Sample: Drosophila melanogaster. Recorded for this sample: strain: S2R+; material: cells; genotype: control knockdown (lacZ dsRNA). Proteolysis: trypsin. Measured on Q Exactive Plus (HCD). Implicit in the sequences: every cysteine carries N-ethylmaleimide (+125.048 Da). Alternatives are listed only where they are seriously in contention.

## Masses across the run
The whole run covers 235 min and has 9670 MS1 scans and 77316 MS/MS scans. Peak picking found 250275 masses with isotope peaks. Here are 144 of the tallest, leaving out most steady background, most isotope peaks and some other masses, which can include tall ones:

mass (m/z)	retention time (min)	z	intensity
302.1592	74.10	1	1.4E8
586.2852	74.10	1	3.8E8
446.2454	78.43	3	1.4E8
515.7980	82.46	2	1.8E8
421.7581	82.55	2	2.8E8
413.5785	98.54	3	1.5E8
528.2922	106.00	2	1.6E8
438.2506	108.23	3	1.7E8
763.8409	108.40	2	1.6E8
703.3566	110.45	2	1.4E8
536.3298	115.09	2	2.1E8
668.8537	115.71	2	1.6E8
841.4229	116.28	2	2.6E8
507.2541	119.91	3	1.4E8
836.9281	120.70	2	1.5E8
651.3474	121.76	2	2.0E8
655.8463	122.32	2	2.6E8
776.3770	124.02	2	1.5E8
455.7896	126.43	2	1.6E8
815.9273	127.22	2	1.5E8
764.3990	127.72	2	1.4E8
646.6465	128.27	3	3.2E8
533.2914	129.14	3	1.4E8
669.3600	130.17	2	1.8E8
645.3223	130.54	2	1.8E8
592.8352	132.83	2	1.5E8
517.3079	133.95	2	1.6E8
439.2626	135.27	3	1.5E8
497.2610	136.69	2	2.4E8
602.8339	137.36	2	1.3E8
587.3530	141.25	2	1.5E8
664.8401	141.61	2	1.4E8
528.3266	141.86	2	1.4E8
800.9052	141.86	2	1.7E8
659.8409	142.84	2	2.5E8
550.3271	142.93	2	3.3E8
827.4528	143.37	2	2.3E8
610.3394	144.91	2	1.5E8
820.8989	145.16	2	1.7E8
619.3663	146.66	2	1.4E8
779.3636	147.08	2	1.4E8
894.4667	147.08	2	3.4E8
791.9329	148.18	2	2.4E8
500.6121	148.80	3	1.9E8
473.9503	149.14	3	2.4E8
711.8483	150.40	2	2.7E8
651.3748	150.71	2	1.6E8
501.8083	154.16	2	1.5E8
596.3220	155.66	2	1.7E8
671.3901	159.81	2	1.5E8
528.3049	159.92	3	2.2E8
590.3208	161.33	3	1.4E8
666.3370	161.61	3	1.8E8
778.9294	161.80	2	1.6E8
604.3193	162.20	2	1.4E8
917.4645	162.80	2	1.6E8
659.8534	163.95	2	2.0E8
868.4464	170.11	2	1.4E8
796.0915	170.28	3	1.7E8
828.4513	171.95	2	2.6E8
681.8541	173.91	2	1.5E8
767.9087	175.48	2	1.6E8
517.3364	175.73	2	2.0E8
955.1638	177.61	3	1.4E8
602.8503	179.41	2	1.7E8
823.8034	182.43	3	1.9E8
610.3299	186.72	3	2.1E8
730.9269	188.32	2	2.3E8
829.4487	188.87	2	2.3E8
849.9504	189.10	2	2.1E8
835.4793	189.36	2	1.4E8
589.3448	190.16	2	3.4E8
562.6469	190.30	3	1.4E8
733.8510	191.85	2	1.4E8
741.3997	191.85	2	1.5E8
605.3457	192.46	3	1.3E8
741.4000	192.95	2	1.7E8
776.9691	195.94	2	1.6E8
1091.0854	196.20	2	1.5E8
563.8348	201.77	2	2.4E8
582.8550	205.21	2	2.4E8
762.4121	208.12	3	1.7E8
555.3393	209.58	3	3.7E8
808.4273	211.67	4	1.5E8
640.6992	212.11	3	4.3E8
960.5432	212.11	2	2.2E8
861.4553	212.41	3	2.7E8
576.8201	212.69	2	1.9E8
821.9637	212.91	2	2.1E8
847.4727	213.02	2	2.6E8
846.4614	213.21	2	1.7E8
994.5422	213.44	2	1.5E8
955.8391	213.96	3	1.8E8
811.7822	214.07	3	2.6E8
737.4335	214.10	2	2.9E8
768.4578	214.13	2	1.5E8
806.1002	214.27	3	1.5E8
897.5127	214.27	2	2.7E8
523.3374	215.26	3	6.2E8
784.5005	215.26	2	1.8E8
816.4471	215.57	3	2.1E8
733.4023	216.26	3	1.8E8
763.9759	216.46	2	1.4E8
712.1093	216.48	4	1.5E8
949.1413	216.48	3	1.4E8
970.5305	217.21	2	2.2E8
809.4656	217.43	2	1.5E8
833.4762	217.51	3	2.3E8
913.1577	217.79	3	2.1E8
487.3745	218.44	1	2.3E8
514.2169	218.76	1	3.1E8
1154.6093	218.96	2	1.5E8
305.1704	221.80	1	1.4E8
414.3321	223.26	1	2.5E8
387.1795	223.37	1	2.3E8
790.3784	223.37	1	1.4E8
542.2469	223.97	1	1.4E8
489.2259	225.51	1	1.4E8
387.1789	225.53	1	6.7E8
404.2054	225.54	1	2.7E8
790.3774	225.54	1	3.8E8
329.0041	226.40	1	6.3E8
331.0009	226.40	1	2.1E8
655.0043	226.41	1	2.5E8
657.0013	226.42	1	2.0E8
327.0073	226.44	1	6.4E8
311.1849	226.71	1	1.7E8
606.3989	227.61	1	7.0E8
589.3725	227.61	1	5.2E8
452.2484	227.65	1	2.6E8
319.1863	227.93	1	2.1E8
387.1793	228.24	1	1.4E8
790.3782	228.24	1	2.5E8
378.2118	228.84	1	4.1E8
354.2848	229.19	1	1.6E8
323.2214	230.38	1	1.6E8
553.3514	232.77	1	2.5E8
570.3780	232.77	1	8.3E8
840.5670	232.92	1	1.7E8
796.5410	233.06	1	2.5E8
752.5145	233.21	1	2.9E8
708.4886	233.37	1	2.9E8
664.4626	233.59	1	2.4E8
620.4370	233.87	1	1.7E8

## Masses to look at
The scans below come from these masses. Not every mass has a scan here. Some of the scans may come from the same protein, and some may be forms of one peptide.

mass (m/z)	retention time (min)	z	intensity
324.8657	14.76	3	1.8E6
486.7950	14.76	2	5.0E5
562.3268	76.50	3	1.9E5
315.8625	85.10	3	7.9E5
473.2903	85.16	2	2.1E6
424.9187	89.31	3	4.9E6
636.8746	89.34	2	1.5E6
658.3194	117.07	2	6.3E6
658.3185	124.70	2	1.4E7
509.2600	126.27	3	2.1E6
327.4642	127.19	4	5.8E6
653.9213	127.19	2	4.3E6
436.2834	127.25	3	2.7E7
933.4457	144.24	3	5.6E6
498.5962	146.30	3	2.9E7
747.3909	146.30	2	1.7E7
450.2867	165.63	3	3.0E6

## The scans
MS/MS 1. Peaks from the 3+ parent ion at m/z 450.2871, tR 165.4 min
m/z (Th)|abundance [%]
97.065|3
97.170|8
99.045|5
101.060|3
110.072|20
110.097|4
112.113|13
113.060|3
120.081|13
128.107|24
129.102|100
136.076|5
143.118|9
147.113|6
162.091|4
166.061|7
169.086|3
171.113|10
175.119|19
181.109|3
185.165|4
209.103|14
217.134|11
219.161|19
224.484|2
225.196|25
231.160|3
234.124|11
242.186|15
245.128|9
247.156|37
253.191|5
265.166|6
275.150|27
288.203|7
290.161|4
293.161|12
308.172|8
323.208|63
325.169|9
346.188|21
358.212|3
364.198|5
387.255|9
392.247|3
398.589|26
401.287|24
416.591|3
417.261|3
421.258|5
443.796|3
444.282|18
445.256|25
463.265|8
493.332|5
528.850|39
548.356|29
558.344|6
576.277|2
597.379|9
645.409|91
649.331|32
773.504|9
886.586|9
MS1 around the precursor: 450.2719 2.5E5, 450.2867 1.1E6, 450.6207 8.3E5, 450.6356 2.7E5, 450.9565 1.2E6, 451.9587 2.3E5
Fragment annotation: immonium H at 110.07 | immonium F at 120.08 | a1 at 128.11 | internal-AV-CO at 143.12 | internal-AV at 171.11 | y1 at 175.12 | internal-HA-CO at 181.11 | internal-HA at 209.10 | internal-PF-CO at 217.13 | internal-LK at 242.19 | internal-PF at 245.13 | a2 at 265.17 | b2-H2O at 275.15 | y2 at 288.20 | b2 at 293.16 | internal-HAV at 308.17 | y5²⁺ at 323.21 | b3-H2O at 346.19 | internal-PFL at 358.21 | b3 at 364.20 | y6²⁺ at 387.26 | b7-H2O²⁺ at 392.25 | y10³⁺ at 398.59 | y3 at 401.29 | internal-HAVL at 421.26 | y7²⁺ at 443.80 | parent-H2O³⁺ at 444.28 | b4-H2O at 445.26 | b4 at 463.27 | y8²⁺ at 493.33 | y9²⁺ at 528.85 | y4 at 548.36 | b5-H2O at 558.34 | y10²⁺ at 597.38 | y5 at 645.41 | y6 at 773.50 | y7 at 886.59
Suggested sequence: [Acetyl]-LHAVLKPFLLR
How sure: medium, 75%
Source protein: Chromatin-remodeling complex ATPase chain Iswi (Iswi, Q24368), if the peptide is right

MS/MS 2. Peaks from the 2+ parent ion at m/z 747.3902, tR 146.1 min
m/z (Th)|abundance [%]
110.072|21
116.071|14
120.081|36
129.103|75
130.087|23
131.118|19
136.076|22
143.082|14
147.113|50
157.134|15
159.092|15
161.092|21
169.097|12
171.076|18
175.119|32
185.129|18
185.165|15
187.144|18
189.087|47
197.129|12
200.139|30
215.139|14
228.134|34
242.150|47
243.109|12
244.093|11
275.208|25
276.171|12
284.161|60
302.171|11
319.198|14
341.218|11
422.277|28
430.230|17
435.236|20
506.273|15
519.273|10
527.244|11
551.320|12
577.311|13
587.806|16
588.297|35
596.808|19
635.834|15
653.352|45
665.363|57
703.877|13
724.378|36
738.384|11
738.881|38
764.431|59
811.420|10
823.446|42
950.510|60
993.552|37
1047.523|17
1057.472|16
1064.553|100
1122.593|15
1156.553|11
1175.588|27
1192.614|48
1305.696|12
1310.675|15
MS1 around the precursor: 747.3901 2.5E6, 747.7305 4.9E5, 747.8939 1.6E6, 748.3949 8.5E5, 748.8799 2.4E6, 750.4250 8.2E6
Fragment annotation: immonium F at 120.08 | y1-H2O at 129.10 | y1-NH3 at 130.09 | y1 at 147.11 | immonium W at 159.09 | a2 at 161.09 | b2-H2O at 171.08 | internal-TL-CO at 187.14 | b2 at 189.09 | internal-TL-H2O at 197.13 | internal-TL at 215.14 | internal-LQ at 242.15 | internal-QN at 243.11 | internal-NE at 244.09 | y2 at 275.21 | internal-FK at 276.17 | b3-H2O at 284.16 | b3 at 302.17 | y3 at 422.28 | b4 at 430.23 | b5-NH3 at 527.24 | y4 at 551.32 | y9-H2O²⁺ at 587.81 | y9-NH3²⁺ at 588.30 | y9²⁺ at 596.81 | y10²⁺ at 653.35 | y5 at 665.36 | y11²⁺ at 703.88 | parent-H2O²⁺ at 738.38 | parent-NH3²⁺ at 738.88 | y6 at 764.43 | y7 at 950.51 | y8-NH3 at 1047.52 | y8 at 1064.55 | y9-NH3 at 1175.59 | y9 at 1192.61 | y10 at 1305.70
Suggested sequence: STLQNWVNEFKK
How sure: high, 99%
Source protein: Chromatin-remodeling complex ATPase chain Iswi (Iswi, Q24368)

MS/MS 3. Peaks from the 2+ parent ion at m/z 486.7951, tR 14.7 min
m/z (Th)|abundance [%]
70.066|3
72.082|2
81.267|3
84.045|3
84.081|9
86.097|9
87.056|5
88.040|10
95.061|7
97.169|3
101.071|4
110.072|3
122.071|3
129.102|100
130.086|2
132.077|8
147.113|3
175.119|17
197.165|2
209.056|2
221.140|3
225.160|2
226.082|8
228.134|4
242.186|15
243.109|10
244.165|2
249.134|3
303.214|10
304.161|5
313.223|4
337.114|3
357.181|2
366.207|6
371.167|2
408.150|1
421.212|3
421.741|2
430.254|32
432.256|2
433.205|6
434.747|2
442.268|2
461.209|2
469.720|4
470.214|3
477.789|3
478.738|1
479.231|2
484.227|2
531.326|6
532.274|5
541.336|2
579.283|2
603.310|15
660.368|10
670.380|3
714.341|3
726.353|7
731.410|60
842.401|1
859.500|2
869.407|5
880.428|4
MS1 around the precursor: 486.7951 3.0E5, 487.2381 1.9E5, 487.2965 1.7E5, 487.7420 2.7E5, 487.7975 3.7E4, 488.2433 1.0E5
Fragment annotation: immonium V at 72.08 | immonium E-H2O at 84.05 | immonium K-NH3 at 84.08 | immonium L/I at 86.10 | y1 at 175.12 | b2-NH3 at 225.16 | b2 at 242.19 | y2 at 303.21 | b3 at 313.22 | y6²⁺ at 366.21 | y7-NH3²⁺ at 421.74 | y7²⁺ at 430.25 | y3 at 432.26 | b4 at 442.27 | parent-H2O²⁺ at 477.79 | y4 at 531.33 | b5 at 541.34 | y5 at 660.37 | b6 at 670.38 | y6 at 731.41 | y7 at 859.50
Suggested sequence: LKAEVEKR
How sure: high, 99%
Source protein: Chromatin-remodeling complex ATPase chain Iswi (Iswi, Q24368)

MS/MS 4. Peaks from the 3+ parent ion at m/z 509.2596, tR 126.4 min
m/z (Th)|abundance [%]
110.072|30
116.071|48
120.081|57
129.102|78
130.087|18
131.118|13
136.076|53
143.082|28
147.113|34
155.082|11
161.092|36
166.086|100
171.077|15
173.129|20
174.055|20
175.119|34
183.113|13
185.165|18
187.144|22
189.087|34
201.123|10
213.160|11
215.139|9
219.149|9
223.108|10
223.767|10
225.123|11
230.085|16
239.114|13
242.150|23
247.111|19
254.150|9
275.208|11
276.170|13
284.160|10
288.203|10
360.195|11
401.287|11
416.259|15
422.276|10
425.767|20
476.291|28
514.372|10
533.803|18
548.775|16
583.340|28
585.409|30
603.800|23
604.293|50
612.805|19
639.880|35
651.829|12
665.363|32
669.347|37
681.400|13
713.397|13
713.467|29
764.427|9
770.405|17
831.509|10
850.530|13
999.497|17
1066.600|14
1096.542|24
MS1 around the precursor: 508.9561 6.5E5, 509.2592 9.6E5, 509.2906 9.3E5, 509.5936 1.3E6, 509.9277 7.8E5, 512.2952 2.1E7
Against scan 2, the neutral mass is about 31.99 Da heavier. The peaks in common include scan 2's b2, y1, y2, y3, y5 and y6. Shifted by that mass, divided by the ion's charge: scan 2's y8 to 1096.54, y9²⁺ to 612.81, y10²⁺ to 669.35.
Fragment annotation: immonium F at 120.08 | y1-H2O at 129.10 | y1-NH3 at 130.09 | y1 at 147.11 | a2 at 161.09 | b2-H2O at 171.08 | b2 at 189.09 | y2 at 275.21 | b3-H2O at 284.16 | y3 at 422.28 | y8²⁺ at 548.78 | y9-H2O²⁺ at 603.80 | y9-NH3²⁺ at 604.29 | y9²⁺ at 612.81 | y5 at 665.36 | y10²⁺ at 669.35 | y6 at 764.43 | y8 at 1096.54
Suggested sequence: STLQNW[Dioxidation]VNEFKK
How sure: fairly high, 90%
Source protein: Chromatin-remodeling complex ATPase chain Iswi (Iswi, Q24368)

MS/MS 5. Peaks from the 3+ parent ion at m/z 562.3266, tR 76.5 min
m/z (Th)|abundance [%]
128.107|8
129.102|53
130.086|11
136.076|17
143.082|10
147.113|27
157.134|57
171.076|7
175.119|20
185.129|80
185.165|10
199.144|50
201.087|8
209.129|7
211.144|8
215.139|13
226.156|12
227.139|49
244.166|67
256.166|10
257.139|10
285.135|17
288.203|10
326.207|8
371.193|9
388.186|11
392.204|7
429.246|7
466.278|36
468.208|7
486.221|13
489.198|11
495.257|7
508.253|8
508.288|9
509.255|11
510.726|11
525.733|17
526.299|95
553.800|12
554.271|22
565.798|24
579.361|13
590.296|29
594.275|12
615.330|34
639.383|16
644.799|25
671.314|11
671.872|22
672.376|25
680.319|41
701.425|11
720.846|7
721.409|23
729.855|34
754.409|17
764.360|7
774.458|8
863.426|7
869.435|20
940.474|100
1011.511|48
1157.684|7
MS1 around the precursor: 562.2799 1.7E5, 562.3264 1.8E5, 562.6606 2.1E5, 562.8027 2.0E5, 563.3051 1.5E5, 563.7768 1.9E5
Fragment annotation: y1-H2O at 129.10 | y1-NH3 at 130.09 | y1 at 147.11 | y2-H2O at 226.16 | y2-NH3 at 227.14 | y2 at 244.17 | a2 at 257.14 | b2 at 285.14 | y3-NH3 at 326.21 | b9²⁺ at 509.26 | b10²⁺ at 565.80 | b11²⁺ at 615.33 | b12²⁺ at 671.87 | b12²⁺ iso1 at 672.38 | b13²⁺ at 721.41 | y14²⁺ at 774.46
Suggested sequence: HFKNQAGPHIVIVPK
How sure: high, 99%
Source protein: Chromatin-remodeling complex ATPase chain Iswi (Iswi, Q24368)

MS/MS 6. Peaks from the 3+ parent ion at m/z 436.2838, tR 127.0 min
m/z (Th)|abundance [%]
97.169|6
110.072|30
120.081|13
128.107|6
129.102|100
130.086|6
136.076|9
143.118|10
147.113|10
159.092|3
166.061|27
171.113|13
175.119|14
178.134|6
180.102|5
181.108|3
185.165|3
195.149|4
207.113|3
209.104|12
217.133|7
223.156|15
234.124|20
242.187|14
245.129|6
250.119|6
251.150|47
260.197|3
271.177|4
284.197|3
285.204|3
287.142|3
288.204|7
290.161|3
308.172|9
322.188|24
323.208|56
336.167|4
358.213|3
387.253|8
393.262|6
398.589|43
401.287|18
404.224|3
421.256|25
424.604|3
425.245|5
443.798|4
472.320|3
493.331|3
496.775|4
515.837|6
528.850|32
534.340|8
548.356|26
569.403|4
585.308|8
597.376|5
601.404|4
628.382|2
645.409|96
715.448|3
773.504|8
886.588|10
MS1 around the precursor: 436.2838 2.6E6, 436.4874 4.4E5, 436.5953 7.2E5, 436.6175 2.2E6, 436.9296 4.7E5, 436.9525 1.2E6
Fragment annotation: immonium H at 110.07 | immonium F at 120.08 | internal-AV-CO at 143.12 | internal-AV at 171.11 | y1 at 175.12 | internal-HA-CO at 181.11 | internal-HA at 209.10 | internal-PF-CO at 217.13 | a2 at 223.16 | internal-LK at 242.19 | internal-PF at 245.13 | b2 at 251.15 | y2-NH3 at 271.18 | internal-AVL at 284.20 | y2 at 288.20 | internal-HAV at 308.17 | b3 at 322.19 | y5²⁺ at 323.21 | internal-PFL at 358.21 | y6²⁺ at 387.25 | a4 at 393.26 | y10³⁺ at 398.59 | y3 at 401.29 | b4 at 421.26 | y7²⁺ at 443.80 | y8²⁺ at 493.33 | y9²⁺ at 528.85 | b5 at 534.34 | y4 at 548.36 | y10²⁺ at 597.38 | y5-NH3 at 628.38 | y5 at 645.41 | y6 at 773.50 | y7 at 886.59
Suggested sequence: LHAVLKPFLLR
How sure: high, 99%
Source protein: Chromatin-remodeling complex ATPase chain Iswi (Iswi, Q24368)

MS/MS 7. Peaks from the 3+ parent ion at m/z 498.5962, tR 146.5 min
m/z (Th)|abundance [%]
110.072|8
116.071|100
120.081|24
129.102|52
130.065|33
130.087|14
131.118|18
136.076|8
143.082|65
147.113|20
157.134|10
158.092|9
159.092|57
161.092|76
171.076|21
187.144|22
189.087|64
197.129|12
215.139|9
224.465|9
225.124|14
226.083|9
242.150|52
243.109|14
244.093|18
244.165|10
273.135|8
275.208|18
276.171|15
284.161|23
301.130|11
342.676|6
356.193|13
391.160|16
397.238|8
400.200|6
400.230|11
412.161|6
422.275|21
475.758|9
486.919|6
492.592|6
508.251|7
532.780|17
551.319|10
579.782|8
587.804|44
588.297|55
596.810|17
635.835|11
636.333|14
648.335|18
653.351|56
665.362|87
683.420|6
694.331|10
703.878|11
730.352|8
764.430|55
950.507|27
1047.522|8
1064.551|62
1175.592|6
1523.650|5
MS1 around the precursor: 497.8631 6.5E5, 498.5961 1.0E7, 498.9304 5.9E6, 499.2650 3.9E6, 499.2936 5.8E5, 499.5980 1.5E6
The same neutral mass as scan 2, in a different charge state and at about the same time. Recurring here: that scan's y4, y5, y6, y7, y8, y9²⁺, y10²⁺ and y11²⁺.
Fragment annotation: immonium F at 120.08 | y1-H2O at 129.10 | y1-NH3 at 130.09 | y1 at 147.11 | immonium W at 159.09 | a2 at 161.09 | b2-H2O at 171.08 | internal-TL-CO at 187.14 | b2 at 189.09 | internal-TL-H2O at 197.13 | internal-TL at 215.14 | internal-NE-H2O at 226.08 | internal-LQ at 242.15 | internal-QN at 243.11 | internal-NE at 244.09 | internal-NW-CO at 273.14 | y2 at 275.21 | internal-FK at 276.17 | b3-H2O at 284.16 | internal-NW at 301.13 | internal-LQN at 356.19 | internal-NEF at 391.16 | internal-NWV at 400.20 | y3 at 422.28 | y7²⁺ at 475.76 | parent-H2O³⁺ at 492.59 | y8²⁺ at 532.78 | y4 at 551.32 | y9-H2O²⁺ at 587.80 | y9-NH3²⁺ at 588.30 | y9²⁺ at 596.81 | y5-NH3 at 648.34 | y10²⁺ at 653.35 | y5 at 665.36 | y11²⁺ at 703.88 | b6 at 730.35 | y6 at 764.43 | y7 at 950.51 | y8-NH3 at 1047.52 | y8 at 1064.55 | y9-NH3 at 1175.59
Suggested sequence: STLQNWVNEFKK
How sure: high, 99%
Source protein: Chromatin-remodeling complex ATPase chain Iswi (Iswi, Q24368)

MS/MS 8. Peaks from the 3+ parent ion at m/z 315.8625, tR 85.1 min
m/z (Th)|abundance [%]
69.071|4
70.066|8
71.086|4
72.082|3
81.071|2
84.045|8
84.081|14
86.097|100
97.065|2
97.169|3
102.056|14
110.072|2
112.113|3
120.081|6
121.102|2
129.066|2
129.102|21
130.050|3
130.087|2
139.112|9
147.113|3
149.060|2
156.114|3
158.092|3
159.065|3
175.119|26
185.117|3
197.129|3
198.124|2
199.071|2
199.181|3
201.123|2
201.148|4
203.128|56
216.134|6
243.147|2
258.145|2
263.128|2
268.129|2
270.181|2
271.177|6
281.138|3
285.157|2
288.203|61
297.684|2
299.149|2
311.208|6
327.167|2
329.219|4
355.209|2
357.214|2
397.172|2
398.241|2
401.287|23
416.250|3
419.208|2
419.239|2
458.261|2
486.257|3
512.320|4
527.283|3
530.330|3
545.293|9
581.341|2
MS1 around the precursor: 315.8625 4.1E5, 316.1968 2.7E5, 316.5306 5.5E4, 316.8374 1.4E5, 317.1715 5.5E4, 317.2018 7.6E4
Fragment annotation: immonium E-H2O at 84.05 | immonium K-NH3 at 84.08 | immonium L/I at 86.10 | immonium E at 102.06 | y1-NH3 at 158.09 | y1 at 175.12 | b2-H2O at 198.12 | internal-LS at 201.12 | y3²⁺ at 201.15 | b2 at 216.13 | y2-NH3 at 271.18 | y2 at 288.20 | b3-H2O at 311.21 | b3 at 329.22 | y6-NH3²⁺ at 357.21 | b4-H2O at 398.24 | y3 at 401.29 | b4 at 416.25 | internal-KLSE at 458.26 | y4-H2O at 512.32 | b5-H2O at 527.28 | y4 at 530.33 | b5 at 545.29
Suggested sequence: SKLSEILR
How sure: high, 98%
Source protein: Chromatin-remodeling complex ATPase chain Iswi (Iswi, Q24368)

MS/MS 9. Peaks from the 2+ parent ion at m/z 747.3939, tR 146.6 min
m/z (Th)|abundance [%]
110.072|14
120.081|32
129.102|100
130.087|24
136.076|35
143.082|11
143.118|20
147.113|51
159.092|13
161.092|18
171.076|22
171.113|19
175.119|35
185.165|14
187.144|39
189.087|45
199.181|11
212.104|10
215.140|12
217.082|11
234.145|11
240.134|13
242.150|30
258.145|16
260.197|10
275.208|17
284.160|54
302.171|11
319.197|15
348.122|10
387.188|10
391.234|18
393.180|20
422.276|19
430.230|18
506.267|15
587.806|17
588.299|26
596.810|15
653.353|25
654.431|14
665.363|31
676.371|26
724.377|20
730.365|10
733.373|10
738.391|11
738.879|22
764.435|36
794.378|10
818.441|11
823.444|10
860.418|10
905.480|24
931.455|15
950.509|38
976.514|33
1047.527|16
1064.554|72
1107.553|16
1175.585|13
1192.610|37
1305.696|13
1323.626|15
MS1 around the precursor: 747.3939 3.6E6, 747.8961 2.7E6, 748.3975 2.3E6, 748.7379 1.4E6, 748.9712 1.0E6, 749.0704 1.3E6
The same neutral mass as scan 7, at another charge and at about the same time. Shared peaks include scan 7's y2, y3, y5, y6, y7, y8, y9²⁺ and y10²⁺.
Fragment annotation: immonium F at 120.08 | y1-H2O at 129.10 | y1-NH3 at 130.09 | y1 at 147.11 | immonium W at 159.09 | a2 at 161.09 | b2-H2O at 171.08 | internal-TL-CO at 187.14 | b2 at 189.09 | internal-TL at 215.14 | internal-LQ at 242.15 | y2 at 275.21 | b3-H2O at 284.16 | b3 at 302.17 | y3 at 422.28 | b4 at 430.23 | y9-H2O²⁺ at 587.81 | y9-NH3²⁺ at 588.30 | y9²⁺ at 596.81 | y10²⁺ at 653.35 | y5 at 665.36 | parent-H2O²⁺ at 738.39 | parent-NH3²⁺ at 738.88 | y6 at 764.44 | y7 at 950.51 | y8-NH3 at 1047.53 | y8 at 1064.55 | y9-NH3 at 1175.59 | y9 at 1192.61 | y10 at 1305.70
Suggested sequence: STLQNWVNEFKK
How sure: high, 99%
Source protein: Chromatin-remodeling complex ATPase chain Iswi (Iswi, Q24368)

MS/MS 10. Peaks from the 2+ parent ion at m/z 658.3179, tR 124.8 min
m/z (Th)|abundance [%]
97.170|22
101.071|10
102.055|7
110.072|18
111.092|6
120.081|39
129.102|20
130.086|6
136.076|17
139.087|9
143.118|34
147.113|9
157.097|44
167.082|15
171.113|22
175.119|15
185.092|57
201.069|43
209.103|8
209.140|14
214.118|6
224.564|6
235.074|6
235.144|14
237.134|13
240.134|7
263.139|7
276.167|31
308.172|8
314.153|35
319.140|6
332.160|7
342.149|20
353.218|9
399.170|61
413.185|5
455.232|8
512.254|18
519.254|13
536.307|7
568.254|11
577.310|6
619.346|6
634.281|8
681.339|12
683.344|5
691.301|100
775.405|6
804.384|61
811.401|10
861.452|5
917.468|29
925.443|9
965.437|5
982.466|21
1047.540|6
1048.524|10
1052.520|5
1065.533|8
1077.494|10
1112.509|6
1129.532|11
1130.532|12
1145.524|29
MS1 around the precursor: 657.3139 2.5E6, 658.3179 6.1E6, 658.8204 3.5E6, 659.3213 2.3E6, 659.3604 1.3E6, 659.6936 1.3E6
Fragment annotation: immonium Q at 101.07 | a2 at 143.12 | b2 at 171.11 | y1 at 175.12 | y2 at 276.17 | b3 at 399.17 | internal-CLI at 455.23 | b4 at 512.25 | y4 at 519.25 | y5 at 634.28 | y6 at 691.30 | y7 at 804.38 | y8 at 917.47 | b8 at 925.44 | y9 at 1145.52
Suggested sequence: AVCLIGDQDTR
How sure: high, 99%
Source protein: Chromatin-remodeling complex ATPase chain Iswi (Iswi, Q24368)

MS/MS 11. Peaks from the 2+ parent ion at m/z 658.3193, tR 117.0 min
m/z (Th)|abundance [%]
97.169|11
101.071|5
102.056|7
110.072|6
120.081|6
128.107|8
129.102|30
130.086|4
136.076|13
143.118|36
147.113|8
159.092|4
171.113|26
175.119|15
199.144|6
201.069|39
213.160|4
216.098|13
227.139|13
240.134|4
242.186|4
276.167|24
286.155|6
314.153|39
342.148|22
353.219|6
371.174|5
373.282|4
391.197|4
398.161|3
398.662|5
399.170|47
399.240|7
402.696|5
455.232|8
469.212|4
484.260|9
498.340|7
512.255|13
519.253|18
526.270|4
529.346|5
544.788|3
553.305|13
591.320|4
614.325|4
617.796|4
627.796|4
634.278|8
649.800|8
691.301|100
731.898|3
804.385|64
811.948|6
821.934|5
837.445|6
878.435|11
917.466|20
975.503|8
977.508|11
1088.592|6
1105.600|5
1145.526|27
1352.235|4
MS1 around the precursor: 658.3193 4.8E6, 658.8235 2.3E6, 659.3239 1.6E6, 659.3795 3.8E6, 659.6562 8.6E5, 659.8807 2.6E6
The same precursor as scan 10, but 8 min earlier. Recurring here: that scan's y1, y2, y4, y5, y6, y7, y8 and y9.
Fragment annotation: immonium Q at 101.07 | a2 at 143.12 | b2 at 171.11 | y1 at 175.12 | y2 at 276.17 | internal-CL-CO at 314.15 | internal-CL at 342.15 | a3 at 371.17 | y3 at 391.20 | b3 at 399.17 | y7²⁺ at 402.70 | internal-CLI at 455.23 | a4 at 484.26 | b4 at 512.26 | y4 at 519.25 | y5 at 634.28 | y6 at 691.30 | y7 at 804.39 | y8 at 917.47 | y9 at 1145.53
Suggested sequence: AVCLIGDQDTR
How sure: high, 99%
Source protein: Chromatin-remodeling complex ATPase chain Iswi (Iswi, Q24368)

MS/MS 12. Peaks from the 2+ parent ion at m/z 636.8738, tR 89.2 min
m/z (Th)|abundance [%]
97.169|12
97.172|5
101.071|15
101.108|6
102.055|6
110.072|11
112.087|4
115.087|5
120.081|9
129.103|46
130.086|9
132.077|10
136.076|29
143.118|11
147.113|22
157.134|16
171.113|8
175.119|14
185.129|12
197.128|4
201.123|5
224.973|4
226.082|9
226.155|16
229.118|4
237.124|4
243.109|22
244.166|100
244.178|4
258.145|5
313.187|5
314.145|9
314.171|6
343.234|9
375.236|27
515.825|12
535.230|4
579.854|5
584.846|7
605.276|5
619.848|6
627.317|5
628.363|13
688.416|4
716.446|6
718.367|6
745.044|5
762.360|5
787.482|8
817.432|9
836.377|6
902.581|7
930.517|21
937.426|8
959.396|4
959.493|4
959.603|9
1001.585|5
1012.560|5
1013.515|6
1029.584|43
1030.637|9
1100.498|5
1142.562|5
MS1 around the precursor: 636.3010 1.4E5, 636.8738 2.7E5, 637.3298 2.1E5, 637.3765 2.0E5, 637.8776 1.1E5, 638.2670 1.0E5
Fragment annotation: immonium Q at 101.07 | immonium K at 101.11 | immonium H at 110.07 | y1-H2O at 129.10 | y1-NH3 at 130.09 | y1 at 147.11 | internal-VP at 197.13 | b2-NH3 at 226.08 | y2-H2O at 226.16 | b2 at 243.11 | y2 at 244.17 | b3 at 314.15 | y3 at 343.23 | y10²⁺ at 515.83 | y11²⁺ at 579.85 | b6 at 605.28 | parent-NH3²⁺ at 628.36 | b7 at 718.37 | b8 at 817.43 | y8 at 902.58 | b9 at 930.52 | y9 at 959.60 | a10 at 1001.59 | b10-NH3 at 1012.56 | b10 at 1029.58 | y10 at 1030.64
Suggested sequence: NQAGPHIVIVPK
How sure: high, 99%
Source protein: Chromatin-remodeling complex ATPase chain Iswi (Iswi, Q24368)

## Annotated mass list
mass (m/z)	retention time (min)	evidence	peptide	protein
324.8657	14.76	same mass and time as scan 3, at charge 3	LKAEVEKR	Iswi
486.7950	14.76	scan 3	LKAEVEKR	Iswi
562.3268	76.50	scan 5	HFKNQAGPHIVIVPK	Iswi
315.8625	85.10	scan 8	SKLSEILR	Iswi
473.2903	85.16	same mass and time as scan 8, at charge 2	SKLSEILR	Iswi
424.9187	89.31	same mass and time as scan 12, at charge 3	NQAGPHIVIVPK	Iswi
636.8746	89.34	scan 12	NQAGPHIVIVPK	Iswi
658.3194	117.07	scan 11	AVCLIGDQDTR	Iswi
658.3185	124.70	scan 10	AVCLIGDQDTR	Iswi
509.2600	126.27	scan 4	STLQNW[Dioxidation]VNEFKK	Iswi
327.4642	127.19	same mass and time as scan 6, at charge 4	LHAVLKPFLLR	Iswi
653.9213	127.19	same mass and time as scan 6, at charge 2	LHAVLKPFLLR	Iswi
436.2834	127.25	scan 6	LHAVLKPFLLR	Iswi
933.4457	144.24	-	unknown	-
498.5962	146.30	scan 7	STLQNWVNEFKK	Iswi
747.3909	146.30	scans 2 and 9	STLQNWVNEFKK	Iswi
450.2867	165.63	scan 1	[Acetyl]-LHAVLKPFLLR (uncertain)	Iswi, if the peptide is right

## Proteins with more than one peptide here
- Scans 2, 3, 4, 5, 6, 7, 8, 9, 10, 11 and 12: 7 peptides of Chromatin-remodeling complex ATPase chain Iswi (Iswi, Q24368). These scans cover residues 172-198, 205-215, 266-273, 332-342 and 344-351 of its 1027 residues. Scan 1 may belong here too.